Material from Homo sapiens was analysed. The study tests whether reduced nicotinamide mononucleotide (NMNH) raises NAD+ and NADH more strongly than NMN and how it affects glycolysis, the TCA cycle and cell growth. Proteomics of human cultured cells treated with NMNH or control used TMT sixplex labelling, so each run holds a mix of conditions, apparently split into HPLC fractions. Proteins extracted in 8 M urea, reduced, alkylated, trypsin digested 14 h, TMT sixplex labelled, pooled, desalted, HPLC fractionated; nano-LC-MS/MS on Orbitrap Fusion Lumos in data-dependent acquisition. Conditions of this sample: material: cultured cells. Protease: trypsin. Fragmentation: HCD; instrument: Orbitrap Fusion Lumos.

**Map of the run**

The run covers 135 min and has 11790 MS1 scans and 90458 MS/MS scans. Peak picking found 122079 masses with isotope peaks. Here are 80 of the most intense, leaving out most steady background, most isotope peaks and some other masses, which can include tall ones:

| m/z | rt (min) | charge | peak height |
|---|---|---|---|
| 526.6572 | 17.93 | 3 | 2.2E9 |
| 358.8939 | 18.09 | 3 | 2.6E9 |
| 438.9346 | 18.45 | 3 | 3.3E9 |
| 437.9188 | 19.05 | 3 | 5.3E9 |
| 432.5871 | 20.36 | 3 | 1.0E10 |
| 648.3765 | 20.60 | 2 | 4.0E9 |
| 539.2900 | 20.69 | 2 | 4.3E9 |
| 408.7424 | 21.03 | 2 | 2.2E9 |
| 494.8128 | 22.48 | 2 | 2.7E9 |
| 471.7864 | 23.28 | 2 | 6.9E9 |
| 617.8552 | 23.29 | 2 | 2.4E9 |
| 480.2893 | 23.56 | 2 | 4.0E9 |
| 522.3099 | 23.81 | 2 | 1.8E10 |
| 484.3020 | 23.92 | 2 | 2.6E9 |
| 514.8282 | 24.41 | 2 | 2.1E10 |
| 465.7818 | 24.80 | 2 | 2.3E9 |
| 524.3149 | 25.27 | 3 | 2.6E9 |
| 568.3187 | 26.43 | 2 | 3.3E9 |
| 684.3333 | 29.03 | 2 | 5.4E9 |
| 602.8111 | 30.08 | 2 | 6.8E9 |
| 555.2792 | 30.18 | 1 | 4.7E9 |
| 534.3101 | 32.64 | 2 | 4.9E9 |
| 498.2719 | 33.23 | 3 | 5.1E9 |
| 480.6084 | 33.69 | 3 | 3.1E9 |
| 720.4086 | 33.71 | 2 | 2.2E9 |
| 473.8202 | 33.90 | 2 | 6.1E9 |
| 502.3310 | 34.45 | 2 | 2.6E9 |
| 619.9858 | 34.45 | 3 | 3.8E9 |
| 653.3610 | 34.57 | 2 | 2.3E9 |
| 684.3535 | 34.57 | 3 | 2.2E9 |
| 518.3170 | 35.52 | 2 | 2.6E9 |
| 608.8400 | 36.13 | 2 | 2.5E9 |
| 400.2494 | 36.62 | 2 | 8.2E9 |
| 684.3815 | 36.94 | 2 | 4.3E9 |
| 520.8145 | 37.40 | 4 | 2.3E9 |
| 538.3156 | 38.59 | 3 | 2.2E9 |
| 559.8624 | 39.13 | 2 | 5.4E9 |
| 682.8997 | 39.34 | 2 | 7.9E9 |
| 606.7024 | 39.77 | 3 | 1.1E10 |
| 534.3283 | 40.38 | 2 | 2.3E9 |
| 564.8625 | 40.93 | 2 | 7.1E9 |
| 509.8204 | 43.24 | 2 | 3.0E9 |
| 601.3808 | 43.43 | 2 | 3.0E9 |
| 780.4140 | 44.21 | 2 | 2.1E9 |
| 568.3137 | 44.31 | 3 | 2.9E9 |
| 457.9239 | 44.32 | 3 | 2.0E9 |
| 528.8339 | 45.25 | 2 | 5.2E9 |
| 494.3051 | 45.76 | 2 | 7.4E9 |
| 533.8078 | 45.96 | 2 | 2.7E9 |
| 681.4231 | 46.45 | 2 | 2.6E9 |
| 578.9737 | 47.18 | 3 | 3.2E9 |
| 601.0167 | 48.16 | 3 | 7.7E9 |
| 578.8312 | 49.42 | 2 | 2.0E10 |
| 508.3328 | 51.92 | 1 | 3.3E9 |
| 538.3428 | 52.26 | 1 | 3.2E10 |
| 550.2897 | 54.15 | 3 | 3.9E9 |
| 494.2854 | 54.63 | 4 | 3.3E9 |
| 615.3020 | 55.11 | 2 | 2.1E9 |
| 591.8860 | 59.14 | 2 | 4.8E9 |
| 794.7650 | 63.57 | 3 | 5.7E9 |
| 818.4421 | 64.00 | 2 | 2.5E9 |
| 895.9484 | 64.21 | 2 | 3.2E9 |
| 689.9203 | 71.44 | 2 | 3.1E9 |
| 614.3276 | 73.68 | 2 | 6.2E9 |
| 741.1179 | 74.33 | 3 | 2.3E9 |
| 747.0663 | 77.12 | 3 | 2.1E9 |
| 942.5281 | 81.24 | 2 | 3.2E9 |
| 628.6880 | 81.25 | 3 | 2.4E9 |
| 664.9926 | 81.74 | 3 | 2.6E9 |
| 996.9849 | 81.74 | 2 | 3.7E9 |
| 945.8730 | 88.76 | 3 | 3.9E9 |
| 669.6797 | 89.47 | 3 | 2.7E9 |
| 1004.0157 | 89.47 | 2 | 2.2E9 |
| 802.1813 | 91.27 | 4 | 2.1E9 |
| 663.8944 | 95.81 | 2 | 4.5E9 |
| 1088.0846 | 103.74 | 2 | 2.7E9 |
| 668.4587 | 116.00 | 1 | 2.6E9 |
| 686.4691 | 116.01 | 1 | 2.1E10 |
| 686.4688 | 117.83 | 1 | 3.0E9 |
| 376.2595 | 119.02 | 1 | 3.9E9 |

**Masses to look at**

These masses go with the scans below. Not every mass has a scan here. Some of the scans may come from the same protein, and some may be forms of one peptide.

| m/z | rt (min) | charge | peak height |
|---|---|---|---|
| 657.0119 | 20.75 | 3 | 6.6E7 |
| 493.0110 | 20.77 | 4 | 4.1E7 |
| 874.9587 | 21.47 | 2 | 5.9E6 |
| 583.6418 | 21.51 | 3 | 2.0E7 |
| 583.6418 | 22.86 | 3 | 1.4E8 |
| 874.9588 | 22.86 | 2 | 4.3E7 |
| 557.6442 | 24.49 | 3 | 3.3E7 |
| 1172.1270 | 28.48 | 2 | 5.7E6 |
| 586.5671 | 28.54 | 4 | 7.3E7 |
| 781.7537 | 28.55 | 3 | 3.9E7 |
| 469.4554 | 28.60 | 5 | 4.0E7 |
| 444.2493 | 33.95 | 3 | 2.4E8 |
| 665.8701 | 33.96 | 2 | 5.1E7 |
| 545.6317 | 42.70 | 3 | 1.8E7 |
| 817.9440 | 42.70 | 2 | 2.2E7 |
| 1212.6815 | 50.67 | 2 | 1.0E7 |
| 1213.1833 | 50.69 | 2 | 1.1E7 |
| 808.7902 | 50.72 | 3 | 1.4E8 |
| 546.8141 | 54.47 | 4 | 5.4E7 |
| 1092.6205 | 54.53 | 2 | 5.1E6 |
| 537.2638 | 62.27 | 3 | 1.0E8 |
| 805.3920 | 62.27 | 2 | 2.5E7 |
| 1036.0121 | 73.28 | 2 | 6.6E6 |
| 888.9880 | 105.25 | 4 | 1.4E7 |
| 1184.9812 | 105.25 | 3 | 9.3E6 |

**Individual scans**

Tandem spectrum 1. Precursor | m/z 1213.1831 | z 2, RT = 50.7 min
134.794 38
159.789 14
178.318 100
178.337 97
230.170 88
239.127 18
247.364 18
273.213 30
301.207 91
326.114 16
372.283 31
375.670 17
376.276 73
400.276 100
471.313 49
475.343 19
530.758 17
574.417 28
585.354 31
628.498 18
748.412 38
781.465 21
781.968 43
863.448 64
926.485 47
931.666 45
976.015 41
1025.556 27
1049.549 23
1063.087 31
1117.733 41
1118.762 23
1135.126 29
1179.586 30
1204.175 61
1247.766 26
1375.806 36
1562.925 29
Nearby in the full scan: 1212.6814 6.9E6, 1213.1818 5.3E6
Peaks accounted for: y1 +K(+229.16) (376.276) | y2 +V (475.343) | y3 +V (574.417) | y4 +K(+229.16) (931.666) | y6 +GE (1117.733) | y8 +EE (1375.806) | y10^2 +SV (781.465) | b1 +(+229.16)-A (301.207) | b2 +V (400.276) | b3 +A (471.313) | b4 +N (585.354) | b5 +Y (748.412) | b6 +D (863.448) | b8 +SV (1049.549) | a1 (273.213) | a2 (372.283) | p-NH3^2 (1204.175) | intact tag (230.170) | y10^2+i (781.968)
Putative peptide: (+229.16)-AVANYDSVEEGEK(+229.16)VVK(+229.16) picked at isotope +1 (confidence 99%)
Source protein: Peroxisomal multifunctional enzyme type 2 (HSD17B4, P51659)

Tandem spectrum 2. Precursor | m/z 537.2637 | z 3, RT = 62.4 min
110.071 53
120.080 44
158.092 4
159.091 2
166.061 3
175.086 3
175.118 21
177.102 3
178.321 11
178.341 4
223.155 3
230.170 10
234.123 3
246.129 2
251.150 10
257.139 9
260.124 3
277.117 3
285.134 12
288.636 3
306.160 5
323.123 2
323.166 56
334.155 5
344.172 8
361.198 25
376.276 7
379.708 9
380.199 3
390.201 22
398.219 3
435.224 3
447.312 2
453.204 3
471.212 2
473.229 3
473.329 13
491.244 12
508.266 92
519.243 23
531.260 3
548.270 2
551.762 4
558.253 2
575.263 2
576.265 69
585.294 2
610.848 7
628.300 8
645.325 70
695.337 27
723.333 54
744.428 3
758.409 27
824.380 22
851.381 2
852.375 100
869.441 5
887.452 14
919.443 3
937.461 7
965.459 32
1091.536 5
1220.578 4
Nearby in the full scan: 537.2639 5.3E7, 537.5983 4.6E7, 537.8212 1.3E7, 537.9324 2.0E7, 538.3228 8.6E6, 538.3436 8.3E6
Peaks accounted for: y1 +R (175.118) | y2 +W (361.198) | y3 +F (508.266) | y4 +H (645.325) | y4^2 (323.166) | y5 +L (758.409) | y5^2 (379.708) | y6 +E (887.452) | y8 +GF (1091.536) | y9 +E (1220.578) | b1 +(+229.16)-C(+57.02) (390.201) | b2 +E (519.243) | b3 +G (576.265) | b4 +F (723.333) | b5 +E (852.375) | b6 +L (965.459) | b7^2 +H (551.762) | y1-NH3 (158.092) | y2-NH3 (344.172) | y4-NH3 (628.300) | y6-H2O (869.441) | y6-H2O^2 (435.224) | b3-H2O (558.253) | a2 (491.244) | a3 (548.270) | a4 (695.337) | a5 (824.380) | a6 (937.461) | p-H2O^3 (531.260) | int(LH-CO) (223.155) | int(LH) (251.150) | int(HF-CO) (257.139) | int(FE) (277.117) | int(HF) (285.134) | int(FW-CO) (306.160) | int(FW) (334.155) | int(LHF) (398.219) | int(HFW) (471.212) | immonium H (110.071) | immonium F (120.080) | immonium W (159.091) | intact tag (230.170)
Putative peptide: (+229.16)-C(+57.02)EGFELHFWR (confidence 99%)
Source protein: Testin (TES, Q9UGI8)

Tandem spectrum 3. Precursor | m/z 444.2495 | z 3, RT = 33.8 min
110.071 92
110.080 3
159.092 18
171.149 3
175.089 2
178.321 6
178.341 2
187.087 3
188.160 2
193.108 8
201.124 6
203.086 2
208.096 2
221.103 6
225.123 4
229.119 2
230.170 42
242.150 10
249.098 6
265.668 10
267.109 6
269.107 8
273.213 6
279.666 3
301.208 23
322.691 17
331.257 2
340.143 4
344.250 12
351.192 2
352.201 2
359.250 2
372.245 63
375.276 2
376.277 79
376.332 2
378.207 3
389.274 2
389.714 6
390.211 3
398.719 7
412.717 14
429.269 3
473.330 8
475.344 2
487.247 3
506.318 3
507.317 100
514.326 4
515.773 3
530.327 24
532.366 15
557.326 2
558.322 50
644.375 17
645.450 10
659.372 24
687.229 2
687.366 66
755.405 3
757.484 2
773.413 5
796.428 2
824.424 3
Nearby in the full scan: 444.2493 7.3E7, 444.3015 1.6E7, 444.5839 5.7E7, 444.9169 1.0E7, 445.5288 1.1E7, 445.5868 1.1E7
Peaks accounted for: y1 +K(+229.16) (376.277) | y2 +M (507.317) | y3 +H (644.375) | y3^2 (322.691) | y4 +E (773.413) | y6^2 +AW (515.773) | b1 +(+229.16)-A (301.208) | b2 +A (372.245) | b3 +W (558.322) | b4 +E (687.366) | b5 +H (824.424) | b5^2 (412.717) | y1-NH3 (359.250) | y4-H2O (755.405) | y4-H2O^2 (378.207) | a1 (273.213) | a2 (344.250) | a3 (530.327) | a4 (659.372) | a5 (796.428) | int(EH-H2O) (249.098) | int(EH) (267.109) | int(HM) (269.107) | immonium H (110.071) | immonium W (159.092) | intact tag (230.170)
Putative peptide: (+229.16)-AAWEHMK(+229.16) (confidence 99%)
Source protein: Peroxisomal multifunctional enzyme type 2 (HSD17B4, P51659)

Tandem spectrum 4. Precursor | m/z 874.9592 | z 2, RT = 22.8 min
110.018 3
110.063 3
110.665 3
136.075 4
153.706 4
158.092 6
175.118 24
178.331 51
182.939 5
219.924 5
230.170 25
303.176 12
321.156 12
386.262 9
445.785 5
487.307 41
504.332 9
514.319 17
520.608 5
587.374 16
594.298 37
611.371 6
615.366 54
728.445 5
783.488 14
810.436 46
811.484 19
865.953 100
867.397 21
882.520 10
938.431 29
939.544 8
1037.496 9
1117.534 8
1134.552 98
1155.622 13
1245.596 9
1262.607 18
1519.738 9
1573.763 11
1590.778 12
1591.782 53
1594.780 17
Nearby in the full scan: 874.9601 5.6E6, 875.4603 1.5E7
Peaks accounted for: y1 +R (175.118) | y5 (594.298) | y8 +GSE (867.397) | y9 +A (938.431) | y10 +V (1037.496) | y11 +P (1134.552) | y12 +Q (1262.607) | y13^2 +K(+229.16) (810.436) | b2 +EK(+229.16) (487.307) | b3 +Q (615.366) | b5 +PV (811.484) | b6 +A (882.520) | b7 +G (939.544) | b9 +SE (1155.622) | y1-NH3 (158.092) | y2-NH3 (321.156) | y11-NH3 (1117.534) | a3 (587.374) | a5 (783.488) | p-H2O^2 (865.953) | immonium Y (136.075) | intact tag (230.170)
Putative peptide: EK(+229.16)QPVAGSEGAQYR (confidence 99%)
Source protein: Testin (TES, Q9UGI8)

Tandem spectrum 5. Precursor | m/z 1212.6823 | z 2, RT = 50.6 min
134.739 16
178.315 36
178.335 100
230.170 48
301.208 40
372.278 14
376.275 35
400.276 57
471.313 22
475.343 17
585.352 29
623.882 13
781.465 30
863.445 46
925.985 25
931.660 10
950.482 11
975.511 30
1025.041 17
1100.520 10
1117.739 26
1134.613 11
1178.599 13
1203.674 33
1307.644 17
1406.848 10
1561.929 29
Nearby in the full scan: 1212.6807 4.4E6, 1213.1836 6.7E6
Peaks accounted for: y1 +K(+229.16) (376.275) | y2 +V (475.343) | y4 +K(+229.16)V (931.660) | y6 +GE (1117.739) | y10 (1561.929) | y10^2 (781.465) | b1 +(+229.16)-A (301.208) | b2 +V (400.276) | b3 +A (471.313) | b4 +N (585.352) | b6 +YD (863.445) | b7 +S (950.482) | b9 +VE (1178.599) | b10 +E (1307.644) | b13^2 +GEK(+229.16) (925.985) | b14^2 +V (975.511) | b15^2 +V (1025.041) | a2 (372.278) | p-H2O^2 (1203.674) | intact tag (230.170)
Putative peptide: (+229.16)-AVANYDSVEEGEK(+229.16)VVK(+229.16) (confidence 99%)
Source protein: Peroxisomal multifunctional enzyme type 2 (HSD17B4, P51659)

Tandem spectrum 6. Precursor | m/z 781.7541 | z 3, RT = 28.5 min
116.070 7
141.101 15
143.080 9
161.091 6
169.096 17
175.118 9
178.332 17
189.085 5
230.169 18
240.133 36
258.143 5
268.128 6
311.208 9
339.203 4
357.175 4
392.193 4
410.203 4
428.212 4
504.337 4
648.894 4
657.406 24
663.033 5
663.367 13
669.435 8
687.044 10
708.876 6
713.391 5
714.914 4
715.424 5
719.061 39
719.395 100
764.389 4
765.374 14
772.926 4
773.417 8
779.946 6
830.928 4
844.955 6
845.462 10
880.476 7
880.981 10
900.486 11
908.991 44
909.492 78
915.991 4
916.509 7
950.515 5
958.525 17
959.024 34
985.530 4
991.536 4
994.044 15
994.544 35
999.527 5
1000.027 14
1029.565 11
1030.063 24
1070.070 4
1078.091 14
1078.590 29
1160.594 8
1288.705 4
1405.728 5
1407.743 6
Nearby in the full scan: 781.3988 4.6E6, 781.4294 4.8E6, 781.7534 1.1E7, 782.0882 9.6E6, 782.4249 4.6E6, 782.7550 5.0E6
Peaks accounted for: y1 +R (175.118) | y3 +HK(+229.16) (669.435) | y7^2 (657.406) | y8^2 +D (714.914) | y10^2 +ME (844.955) | y11^2 +A (880.476) | y12^2 +G (908.991) | y13^2 +V (958.525) | y14^2 +A (994.044) | y15^2 +A (1029.565) | y16^2 +P (1078.091) | y16^3 (719.061) | b2 +ST (189.085) | b4 +PA (357.175) | b5 +A (428.212) | y7-NH3^2 (648.894) | y12-NH3^2 (900.486) | y14-NH3^2 (985.530) | b3-H2O (268.128) | b5-H2O (410.203) | b14-H2O^2 (764.389) | a2 (161.091) | a3 (258.143) | int(PAA) (240.133) | int(PAAV) (339.203) | intact tag (230.169) | y10^2+i (845.462) | y11^2+i (880.981) | y12^2+i (909.492) | y13^2+i (959.024) | y14^2+i (994.544) | y15^2+i (1030.063) | y16^2+i (1078.590)
Putative peptide: STPAAVGAMEDK(+229.16)SAEHK(+229.16)R (confidence 99%)
Source protein: Testin (TES, Q9UGI8)

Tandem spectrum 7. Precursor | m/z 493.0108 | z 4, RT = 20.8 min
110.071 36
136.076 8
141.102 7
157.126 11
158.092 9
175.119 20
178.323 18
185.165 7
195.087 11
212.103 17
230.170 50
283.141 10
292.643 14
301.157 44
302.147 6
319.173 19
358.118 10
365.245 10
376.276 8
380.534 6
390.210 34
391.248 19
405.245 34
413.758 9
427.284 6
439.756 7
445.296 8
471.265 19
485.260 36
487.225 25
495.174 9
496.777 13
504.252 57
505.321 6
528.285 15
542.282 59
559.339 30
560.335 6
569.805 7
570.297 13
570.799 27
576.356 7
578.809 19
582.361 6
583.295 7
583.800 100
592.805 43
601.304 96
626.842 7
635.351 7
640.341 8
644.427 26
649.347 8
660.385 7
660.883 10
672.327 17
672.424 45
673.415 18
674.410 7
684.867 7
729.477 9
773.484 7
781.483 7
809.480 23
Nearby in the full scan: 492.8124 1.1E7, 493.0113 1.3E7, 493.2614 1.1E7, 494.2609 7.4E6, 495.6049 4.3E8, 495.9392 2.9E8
Peaks accounted for: y1 +R (175.119) | y3 +GS (319.173) | y4 +A (390.210) | y5 +N (504.252) | y6 +P (601.304) | y6^2 (301.157) | b2 +K(+229.16)S (445.296) | b3 +N (559.339) | b4 +I (672.424) | b5 +H (809.480) | b5^2 (405.245) | b6^2 +C(+57.02) (485.260) | b7^2 +N (542.282) | b8^2 +T (592.805) | b9^2 +I (649.347) | b10^2 +A (684.867) | y1-NH3 (158.092) | y3-NH3 (302.147) | y5-NH3 (487.225) | y6-H2O (583.295) | y6-NH3^2 (292.643) | b2-H2O (427.284) | b8-H2O^2 (583.800) | b9-H2O^2 (640.341) | a4 (644.427) | a5 (781.483) | int(PN) (212.103) | int(APN) (283.141) | immonium H (110.071) | intact tag (230.170)
Putative peptide: K(+229.16)SNIHC(+57.02)NTIAPNAGSR (confidence 80%); (+229.16)-KSNIHC(+57.02)NTIAPNAGSR (confidence 15%)
The site of the modification is ambiguous.
Source protein: Peroxisomal multifunctional enzyme type 2 (HSD17B4, P51659)

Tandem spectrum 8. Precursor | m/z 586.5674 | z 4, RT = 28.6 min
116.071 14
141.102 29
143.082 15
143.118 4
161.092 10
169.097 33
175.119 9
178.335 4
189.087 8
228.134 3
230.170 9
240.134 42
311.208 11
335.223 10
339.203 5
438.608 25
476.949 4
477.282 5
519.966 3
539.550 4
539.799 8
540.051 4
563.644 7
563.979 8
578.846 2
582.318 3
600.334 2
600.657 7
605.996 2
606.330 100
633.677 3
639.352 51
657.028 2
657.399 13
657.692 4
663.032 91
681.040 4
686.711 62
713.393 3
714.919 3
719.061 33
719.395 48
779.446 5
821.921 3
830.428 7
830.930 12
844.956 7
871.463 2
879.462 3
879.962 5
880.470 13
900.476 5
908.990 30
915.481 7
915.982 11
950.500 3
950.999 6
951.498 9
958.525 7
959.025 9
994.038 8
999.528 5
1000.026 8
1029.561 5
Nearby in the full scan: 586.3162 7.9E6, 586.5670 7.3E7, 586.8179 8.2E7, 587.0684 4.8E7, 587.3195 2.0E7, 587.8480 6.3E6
Same neutral mass as scan 6, at another charge and at about the same time. Recurring here: scan 6's y1, y8^2, y10^2, y12^2, y13^2, y14^2, y15^2 and y16^3.
Peaks accounted for: y1 +R (175.119) | y3^2 +HK(+229.16) (335.223) | y7^3 (438.608) | y8^2 +D (714.919) | y8^3 (476.949) | y9^2 +E (779.446) | y9^3 (519.966) | y10^2 +M (844.956) | y10^3 (563.644) | y12^2 +GA (908.990) | y12^3 (606.330) | y13^2 +V (958.525) | y13^3 (639.352) | y14^2 +A (994.038) | y14^3 (663.032) | y15^2 +A (1029.561) | y15^3 (686.711) | y16^3 +P (719.061) | y16^4 (539.550) | b2 +ST (189.087) | y12-NH3^2 (900.476) | a2 (161.092) | int(PA-CO) (141.102) | int(AA) (143.082) | int(PA) (169.097) | int(AVG) (228.134) | int(PAA) (240.134) | int(PAAV) (339.203) | intact tag (230.170) | y8^3+i (477.282) | y16^4+i (539.799) | y16^4+2i (540.051) | y10^3+i (563.979) | y16^3+i (719.395) | y13^2+i (959.025)
Putative peptide: STPAAVGAMEDK(+229.16)SAEHK(+229.16)R (confidence 99%)
Source protein: Testin (TES, Q9UGI8)

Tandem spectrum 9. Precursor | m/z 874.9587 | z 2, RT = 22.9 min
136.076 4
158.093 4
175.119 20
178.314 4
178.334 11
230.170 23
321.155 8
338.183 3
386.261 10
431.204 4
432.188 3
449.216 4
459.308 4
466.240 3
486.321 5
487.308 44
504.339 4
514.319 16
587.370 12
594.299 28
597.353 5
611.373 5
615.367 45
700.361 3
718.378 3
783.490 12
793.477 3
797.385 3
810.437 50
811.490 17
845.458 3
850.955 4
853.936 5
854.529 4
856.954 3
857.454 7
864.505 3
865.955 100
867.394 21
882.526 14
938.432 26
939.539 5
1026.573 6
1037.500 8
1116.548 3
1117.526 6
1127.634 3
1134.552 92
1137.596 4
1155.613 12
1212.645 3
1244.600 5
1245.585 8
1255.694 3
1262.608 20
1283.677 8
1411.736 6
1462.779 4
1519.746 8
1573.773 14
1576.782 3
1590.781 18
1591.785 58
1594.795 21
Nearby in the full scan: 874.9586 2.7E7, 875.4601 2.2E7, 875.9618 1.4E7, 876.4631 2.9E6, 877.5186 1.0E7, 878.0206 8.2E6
The same precursor as scan 4 and at about the same time. The peaks in common include scan 4's y1, y5, y8, y9, y10, y11, y12 and y13^2.
Peaks accounted for: y1 +R (175.119) | y2 +Y (338.183) | y3 +Q (466.240) | y5 +GA (594.299) | y8 +GSE (867.394) | y9 +A (938.432) | y10 +V (1037.500) | y11 +P (1134.552) | y12 +Q (1262.608) | y13^2 +K(+229.16) (810.437) | b2 +EK(+229.16) (487.308) | b3 +Q (615.367) | b5 +PV (811.490) | b6 +A (882.526) | b7 +G (939.539) | b8 +S (1026.573) | b9 +E (1155.613) | b10 +G (1212.645) | b11 +A (1283.677) | b12 +Q (1411.736) | y1-NH3 (158.093) | y2-NH3 (321.155) | y3-NH3 (449.216) | y11-H2O (1116.548) | y11-NH3 (1117.526) | y12-H2O (1244.600) | y12-NH3 (1245.585) | b3-H2O (597.353) | b5-H2O (793.477) | b6-H2O (864.505) | a2 (459.308) | a3 (587.370) | a5 (783.490) | a6 (854.529) | p-H2O^2 (865.955) | int(K(+229.16)Q) (486.321) | immonium Y (136.076) | intact tag (230.170)
Putative peptide: EK(+229.16)QPVAGSEGAQYR (confidence 99%)
Source protein: Testin (TES, Q9UGI8)

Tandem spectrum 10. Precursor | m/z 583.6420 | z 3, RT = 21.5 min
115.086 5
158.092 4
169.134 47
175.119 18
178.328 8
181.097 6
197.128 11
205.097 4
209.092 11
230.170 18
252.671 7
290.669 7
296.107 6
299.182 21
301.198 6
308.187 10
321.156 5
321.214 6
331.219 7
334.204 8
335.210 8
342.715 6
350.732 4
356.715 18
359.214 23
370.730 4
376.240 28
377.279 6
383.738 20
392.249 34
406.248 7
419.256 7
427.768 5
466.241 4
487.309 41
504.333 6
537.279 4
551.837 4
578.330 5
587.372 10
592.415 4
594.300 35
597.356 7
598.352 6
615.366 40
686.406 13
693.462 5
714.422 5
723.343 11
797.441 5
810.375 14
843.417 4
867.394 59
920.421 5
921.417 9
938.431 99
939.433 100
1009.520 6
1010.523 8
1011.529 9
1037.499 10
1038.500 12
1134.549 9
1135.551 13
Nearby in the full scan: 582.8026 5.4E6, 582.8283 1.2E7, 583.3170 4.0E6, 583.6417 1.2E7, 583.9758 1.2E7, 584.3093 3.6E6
The same neutral mass as scan 4, in a different charge state. Recurring here: that scan's b2, b3, y1, y5, y8, y9, y10 and y11.
Peaks accounted for: y1 +R (175.119) | y3 +QY (466.241) | y4 +A (537.279) | y5 +G (594.300) | y6 +E (723.343) | y7 +S (810.375) | y8 +G (867.394) | y9 +A (938.431) | y10 +V (1037.499) | y11 +P (1134.549) | b2 +EK(+229.16) (487.309) | b3 +Q (615.366) | b3^2 (308.187) | b4^2 +P (356.715) | b5^2 +V (406.248) | y1-NH3 (158.092) | y2-NH3 (321.156) | y9-H2O (920.421) | b3-H2O (597.356) | b3-H2O^2 (299.182) | a3 (587.372) | int(PV-CO) (169.134) | int(PV) (197.128) | intact tag (230.170) | y9+i (939.433) | y10+i (1038.500)
Putative peptide: EK(+229.16)QPVAGSEGAQYR (confidence 98%)
Source protein: Testin (TES, Q9UGI8)

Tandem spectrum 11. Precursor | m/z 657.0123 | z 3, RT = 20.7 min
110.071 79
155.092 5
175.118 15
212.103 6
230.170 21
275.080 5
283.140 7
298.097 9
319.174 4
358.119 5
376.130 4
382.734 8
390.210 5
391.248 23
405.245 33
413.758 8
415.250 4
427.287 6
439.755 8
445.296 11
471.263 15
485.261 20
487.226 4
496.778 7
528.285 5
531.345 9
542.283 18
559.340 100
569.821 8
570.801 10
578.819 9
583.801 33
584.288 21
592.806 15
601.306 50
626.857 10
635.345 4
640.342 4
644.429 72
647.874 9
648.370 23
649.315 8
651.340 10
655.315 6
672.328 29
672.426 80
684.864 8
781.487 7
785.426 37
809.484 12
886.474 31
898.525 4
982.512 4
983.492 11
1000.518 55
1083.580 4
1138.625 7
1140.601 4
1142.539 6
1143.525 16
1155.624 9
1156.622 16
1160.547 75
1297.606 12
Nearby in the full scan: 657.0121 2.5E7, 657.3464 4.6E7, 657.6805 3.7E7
Peaks accounted for: y1 +R (175.118) | y3 +GS (319.174) | y4 +A (390.210) | y6 +PN (601.306) | y8 +IA (785.426) | y9 +T (886.474) | y10 +N (1000.518) | y11 +C(+57.02) (1160.547) | y12 +H (1297.606) | b2 +(+229.16)-KS (445.296) | b3 +N (559.340) | b4 +I (672.426) | b5 +H (809.484) | b5^2 (405.245) | b6^2 +C(+57.02) (485.261) | b7^2 +N (542.283) | b8^2 +T (592.806) | b10^2 +IA (684.864) | y5-NH3 (487.226) | y7-NH3 (655.315) | y10-H2O (982.512) | y10-NH3 (983.492) | y11-H2O (1142.539) | y11-NH3 (1143.525) | b2-H2O (427.287) | b8-H2O^2 (583.801) | b9-H2O^2 (640.342) | a3 (531.345) | a4 (644.429) | a5 (781.487) | p-NH3^3 (651.340) | int(PN) (212.103) | int(C(+57.02)N) (275.080) | int(APN) (283.140) | int(HC(+57.02)) (298.097) | int(C(+57.02)NT-H2O) (358.119) | int(C(+57.02)NT) (376.130) | immonium H (110.071) | intact tag (230.170)
Putative peptide: (+229.16)-KSNIHC(+57.02)NTIAPNAGSR (confidence 70%); K(+229.16)SNIHC(+57.02)NTIAPNAGSR (confidence 30%)
The site of the modification is ambiguous.
Source protein: Peroxisomal multifunctional enzyme type 2 (HSD17B4, P51659)

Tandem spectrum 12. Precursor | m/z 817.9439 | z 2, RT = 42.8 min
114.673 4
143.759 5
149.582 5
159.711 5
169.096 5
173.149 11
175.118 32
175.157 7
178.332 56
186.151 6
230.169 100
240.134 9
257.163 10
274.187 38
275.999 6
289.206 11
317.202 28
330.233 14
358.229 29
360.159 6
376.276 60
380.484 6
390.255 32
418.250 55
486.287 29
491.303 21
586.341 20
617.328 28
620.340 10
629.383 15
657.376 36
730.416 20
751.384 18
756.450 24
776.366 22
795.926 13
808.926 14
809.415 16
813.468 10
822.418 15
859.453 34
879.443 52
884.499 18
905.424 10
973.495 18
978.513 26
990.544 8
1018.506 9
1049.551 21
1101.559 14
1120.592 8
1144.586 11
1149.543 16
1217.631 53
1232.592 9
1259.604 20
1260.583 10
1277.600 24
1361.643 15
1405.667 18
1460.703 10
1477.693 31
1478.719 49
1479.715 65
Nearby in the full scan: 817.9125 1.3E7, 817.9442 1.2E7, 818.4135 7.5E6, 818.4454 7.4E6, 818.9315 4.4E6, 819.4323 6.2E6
Peaks accounted for: y1 +K(+229.16) (376.276) | y2 +D (491.303) | y3 +E (620.340) | y4 +M (751.384) | y5 +A (822.418) | y6 +G (879.443) | y7 +V (978.513) | y8 +A (1049.551) | y9 +A (1120.592) | y10 +P (1217.631) | b1 +(+229.16)-S (317.202) | b2 +T (418.250) | b4 +PA (586.341) | b5 +A (657.376) | b6 +V (756.450) | b7 +G (813.468) | b8 +A (884.499) | b10 +ME (1144.586) | b11 +D (1259.604) | a1 (289.206) | a2 (390.255) | a5 (629.383) | int(PA) (169.096) | int(PAA) (240.134) | intact tag (230.169)
Putative peptide: (+229.16)-STPAAVGAMEDK(+229.16) (confidence 99%)
Source protein: Testin (TES, Q9UGI8)
Probably mixed in: (+229.16)-QQMLENQMEVR [z=2] - y1 (175.118) | y2 (274.187) | b2 (486.287) | b3 (617.328) | b4 (730.416) | y6 (776.366) | b5 (859.453) | b6 (973.495) | b7 (1101.559) | y9 (1149.543) | b8 (1232.592) | y10 (1277.600) | b9 (1361.643) | b10 (1460.703)

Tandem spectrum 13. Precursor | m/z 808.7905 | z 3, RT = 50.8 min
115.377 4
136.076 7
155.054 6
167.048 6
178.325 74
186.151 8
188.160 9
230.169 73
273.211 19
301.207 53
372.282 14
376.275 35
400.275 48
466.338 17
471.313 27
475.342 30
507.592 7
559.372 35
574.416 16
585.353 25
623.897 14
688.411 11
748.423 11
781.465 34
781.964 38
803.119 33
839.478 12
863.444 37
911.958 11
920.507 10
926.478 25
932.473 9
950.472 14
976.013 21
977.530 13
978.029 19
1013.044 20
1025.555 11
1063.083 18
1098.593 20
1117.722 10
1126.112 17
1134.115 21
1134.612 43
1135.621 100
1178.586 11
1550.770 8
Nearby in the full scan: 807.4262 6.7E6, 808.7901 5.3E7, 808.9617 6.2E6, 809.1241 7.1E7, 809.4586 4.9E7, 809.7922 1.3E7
Same neutral mass as scan 5, at another charge and at about the same time. Recurring here: that scan's b4, b6, b7, b9, y1, y2, y6 and y10^2.
Peaks accounted for: y1 +K(+229.16) (376.275) | y2 +V (475.342) | y3 +V (574.416) | y4^2 +K(+229.16) (466.338) | y6 +GE (1117.722) | y6^2 (559.372) | y7^2 +E (623.897) | y8^2 +E (688.411) | y10^2 +SV (781.465) | y12^2 +YD (920.507) | y13^2 +N (977.530) | y14^2 +A (1013.044) | b1 +(+229.16)-A (301.207) | b2 +V (400.275) | b3 +A (471.313) | b4 +N (585.353) | b5 +Y (748.423) | b6 +D (863.444) | b7 +S (950.472) | b9 +VE (1178.586) | b7-H2O (932.473) | a1 (273.211) | a2 (372.282) | p-NH3^3 (803.119) | immonium Y (136.076) | intact tag (230.169) | y10^2+i (781.964) | y13^2+i (978.029)
Putative peptide: (+229.16)-AVANYDSVEEGEK(+229.16)VVK(+229.16) (confidence 99%)
Source protein: Peroxisomal multifunctional enzyme type 2 (HSD17B4, P51659)

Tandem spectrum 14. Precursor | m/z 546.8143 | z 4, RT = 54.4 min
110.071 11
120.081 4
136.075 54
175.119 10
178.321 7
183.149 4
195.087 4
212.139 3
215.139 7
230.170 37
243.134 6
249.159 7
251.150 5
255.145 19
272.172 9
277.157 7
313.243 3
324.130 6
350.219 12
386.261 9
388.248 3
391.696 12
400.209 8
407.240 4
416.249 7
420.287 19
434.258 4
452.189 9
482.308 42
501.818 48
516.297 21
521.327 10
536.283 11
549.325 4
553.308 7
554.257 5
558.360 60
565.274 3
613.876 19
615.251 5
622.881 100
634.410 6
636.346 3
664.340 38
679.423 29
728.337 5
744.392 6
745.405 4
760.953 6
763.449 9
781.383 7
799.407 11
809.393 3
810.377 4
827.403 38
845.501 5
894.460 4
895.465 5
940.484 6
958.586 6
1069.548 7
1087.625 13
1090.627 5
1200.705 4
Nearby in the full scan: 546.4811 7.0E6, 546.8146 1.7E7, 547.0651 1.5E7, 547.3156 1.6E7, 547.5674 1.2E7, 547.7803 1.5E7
Peaks accounted for: y1 +R (175.119) | y2 +P (272.172) | y4 +PL (482.308) | y5^2 +K(+229.16) (420.287) | y6^2 +Y (501.818) | y7^2 +L (558.360) | y8^2 +E (622.881) | y9^2 +L (679.423) | y10^2 +Y (760.953) | b3 +VLH (350.219) | b4 +G (407.240) | b5 +E (536.283) | b6 +Q (664.340) | b7 +Y (827.403) | b8 +L (940.484) | y2-NH3 (255.145) | y8-H2O^2 (613.876) | b7-H2O (809.393) | b7-NH3 (810.377) | a6 (636.346) | a7 (799.407) | int(HG) (195.087) | int(LE-CO) (215.139) | int(LE) (243.134) | int(YL-CO) (249.159) | int(LH) (251.150) | int(YL) (277.157) | int(HGE) (324.130) | int(HGEQ) (452.189) | int(YK(+229.16)) (521.327) | int(LYK(+229.16)) (634.410) | immonium H (110.071) | immonium Y (136.075) | intact tag (230.170)
Putative peptide: VLHGEQYLELYK(+229.16)PLPR (confidence 99%)
Source protein: Peroxisomal multifunctional enzyme type 2 (HSD17B4, P51659)

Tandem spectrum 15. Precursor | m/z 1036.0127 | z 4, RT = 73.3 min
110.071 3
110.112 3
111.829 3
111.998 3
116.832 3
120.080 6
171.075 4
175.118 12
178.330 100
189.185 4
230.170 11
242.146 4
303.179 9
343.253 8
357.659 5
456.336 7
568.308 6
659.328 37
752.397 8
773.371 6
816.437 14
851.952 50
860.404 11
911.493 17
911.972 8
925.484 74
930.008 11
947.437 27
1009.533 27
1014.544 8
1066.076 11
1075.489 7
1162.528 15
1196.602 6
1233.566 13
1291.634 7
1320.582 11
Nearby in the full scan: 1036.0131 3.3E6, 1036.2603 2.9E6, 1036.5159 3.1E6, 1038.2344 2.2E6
Peaks accounted for: y1 +R (175.118) | y2 +Q (303.179) | y5 +PC(+57.02)V (659.328) | y6 +N (773.371) | y7 +S (860.404) | y8 +S (947.437) | y9 +Q (1075.489) | y10 +S (1162.528) | y11 +A (1233.566) | y12 +S (1320.582) | b1 +(+229.16)-L (343.253) | b2 +L (456.336) | b10^2 (752.397) | b11^2 +Q (816.437) | b12^2 +A (851.952) | b13^2 +F (925.484) | b15^2 +PA (1009.533) | b16^2 +L (1066.076) | b19^2 +SSS (1196.602) | immonium F (120.080) | intact tag (230.170)
Putative peptide: (+229.16)-LLYEIQNRDEQAFPALSSSSVNQSASQSSNPC(+57.02)VQR picked at isotope +1 (confidence 98%)
Source protein: OTU domain-containing protein 4 (OTUD4, Q01804)

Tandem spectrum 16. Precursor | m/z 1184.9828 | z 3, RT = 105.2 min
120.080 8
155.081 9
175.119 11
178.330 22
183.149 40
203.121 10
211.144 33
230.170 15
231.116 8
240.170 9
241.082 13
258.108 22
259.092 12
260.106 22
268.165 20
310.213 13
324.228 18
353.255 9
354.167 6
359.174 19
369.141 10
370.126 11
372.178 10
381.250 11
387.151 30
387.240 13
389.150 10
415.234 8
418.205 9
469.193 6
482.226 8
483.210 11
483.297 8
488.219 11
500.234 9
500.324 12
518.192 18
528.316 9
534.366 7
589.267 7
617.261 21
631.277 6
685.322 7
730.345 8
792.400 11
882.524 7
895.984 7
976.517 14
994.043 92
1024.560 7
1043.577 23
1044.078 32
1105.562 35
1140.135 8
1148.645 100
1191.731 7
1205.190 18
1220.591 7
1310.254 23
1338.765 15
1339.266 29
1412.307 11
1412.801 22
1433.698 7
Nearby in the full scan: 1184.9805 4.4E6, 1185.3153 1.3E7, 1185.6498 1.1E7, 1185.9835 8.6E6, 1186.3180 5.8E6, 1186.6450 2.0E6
Peaks accounted for: y1 +R (175.119) | y3 +NE (418.205) | y6 +NFI (792.400) | y8 +AI (976.517) | y9 +E (1105.562) | y10 +D (1220.591) | y12 +NV (1433.698) | y13^2 +K(+229.16) (895.984) | y15^2 +PV (994.043) | y16^2 +V (1043.577) | y18^2 +PI (1148.645) | y19^2 +L (1205.190) | y21^2 +PI (1310.254) | y22^2 +G (1338.765) | y23^2 +F (1412.307) | b2 +VM (231.116) | b3 +Q (359.174) | b4 +E (488.219) | b5 +E (617.261) | b6 +I (730.345) | y18-NH3^2 (1140.135) | a2 (203.121) | a5 (589.267) | int(GP) (155.081) | int(PI-CO) (183.149) | int(PI) (211.144) | int(EE-H2O) (241.082) | int(QE) (258.108) | int(EE) (259.092) | int(MQ) (260.106) | int(GPI) (268.165) | int(PIV) (310.213) | int(PIL) (324.228) | int(EEI-H2O) (354.167) | int(QEE-H2O) (369.141) | int(EEI) (372.178) | int(GPIL) (381.250) | int(QEE) (387.151) | int(MQE) (389.150) | int(IFGP) (415.234) | int(QEEI) (500.234) | int(MQEE) (518.192) | int(PILPI) (534.366) | int(PVK(+229.16)NVD) (882.524) | immonium F (120.080) | intact tag (230.170) | y16^2+i (1044.078) | y22^2+i (1339.266) | y23^2+i (1412.801)
Putative peptide: VMQEEIFGPILPIVPVK(+229.16)NVDEAINFINER (confidence 99%)
Source protein: Aldehyde dehydrogenase family 3 member A2 (ALDH3A2, P51648)

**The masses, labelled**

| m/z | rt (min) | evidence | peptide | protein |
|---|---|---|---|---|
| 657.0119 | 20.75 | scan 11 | (+229.16)-KSNIHC(+57.02)NTIAPNAGSR (site uncertain) | HSD17B4 |
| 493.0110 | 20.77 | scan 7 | K(+229.16)SNIHC(+57.02)NTIAPNAGSR (site uncertain) | HSD17B4 |
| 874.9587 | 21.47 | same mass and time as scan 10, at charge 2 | EK(+229.16)QPVAGSEGAQYR | TES |
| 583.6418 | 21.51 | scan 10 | EK(+229.16)QPVAGSEGAQYR | TES |
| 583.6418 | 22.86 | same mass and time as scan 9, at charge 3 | EK(+229.16)QPVAGSEGAQYR | TES |
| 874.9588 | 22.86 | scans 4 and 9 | EK(+229.16)QPVAGSEGAQYR | TES |
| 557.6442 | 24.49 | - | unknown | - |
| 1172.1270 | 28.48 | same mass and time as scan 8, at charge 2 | STPAAVGAMEDK(+229.16)SAEHK(+229.16)R | TES |
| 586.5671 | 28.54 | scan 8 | STPAAVGAMEDK(+229.16)SAEHK(+229.16)R | TES |
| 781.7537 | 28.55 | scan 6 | STPAAVGAMEDK(+229.16)SAEHK(+229.16)R | TES |
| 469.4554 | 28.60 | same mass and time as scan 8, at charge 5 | STPAAVGAMEDK(+229.16)SAEHK(+229.16)R | TES |
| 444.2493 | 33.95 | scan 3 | (+229.16)-AAWEHMK(+229.16) | HSD17B4 |
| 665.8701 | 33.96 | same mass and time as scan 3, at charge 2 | (+229.16)-AAWEHMK(+229.16) | HSD17B4 |
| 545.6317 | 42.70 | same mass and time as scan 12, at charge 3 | (+229.16)-STPAAVGAMEDK(+229.16) | TES |
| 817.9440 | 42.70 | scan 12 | (+229.16)-STPAAVGAMEDK(+229.16) | TES |
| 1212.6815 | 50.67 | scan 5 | (+229.16)-AVANYDSVEEGEK(+229.16)VVK(+229.16) | HSD17B4 |
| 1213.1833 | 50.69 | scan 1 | (+229.16)-AVANYDSVEEGEK(+229.16)VVK(+229.16) picked at isotope +1 | HSD17B4 |
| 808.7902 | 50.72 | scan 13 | (+229.16)-AVANYDSVEEGEK(+229.16)VVK(+229.16) | HSD17B4 |
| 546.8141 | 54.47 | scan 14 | VLHGEQYLELYK(+229.16)PLPR | HSD17B4 |
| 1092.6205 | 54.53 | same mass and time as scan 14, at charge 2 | VLHGEQYLELYK(+229.16)PLPR | HSD17B4 |
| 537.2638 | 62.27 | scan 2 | (+229.16)-C(+57.02)EGFELHFWR | TES |
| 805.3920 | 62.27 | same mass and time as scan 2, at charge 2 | (+229.16)-C(+57.02)EGFELHFWR | TES |
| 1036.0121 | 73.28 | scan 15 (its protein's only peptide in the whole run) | (+229.16)-LLYEIQNRDEQAFPALSSSSVNQSASQSSNPC(+57.02)VQR picked at isotope +1 | OTUD4 (rests on one peptide) |
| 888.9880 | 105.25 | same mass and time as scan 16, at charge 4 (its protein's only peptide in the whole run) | VMQEEIFGPILPIVPVK(+229.16)NVDEAINFINER | ALDH3A2 (rests on one peptide) |
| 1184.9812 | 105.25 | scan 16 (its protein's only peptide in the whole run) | VMQEEIFGPILPIVPVK(+229.16)NVDEAINFINER | ALDH3A2 (rests on one peptide) |

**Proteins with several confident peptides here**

- Scans 1, 3, 5, 7, 11, 13 and 14: 4 peptides of Peroxisomal multifunctional enzyme type 2 (HSD17B4, P51659). These scans cover residues 69-84, 133-139, 184-199 and 404-419 of its 736 residues.
- Scans 2, 4, 6, 8, 9, 10 and 12: 4 peptides of Testin (TES, Q9UGI8). These scans cover residues 29-38, 133-146 and 214-231 of its 421 residues.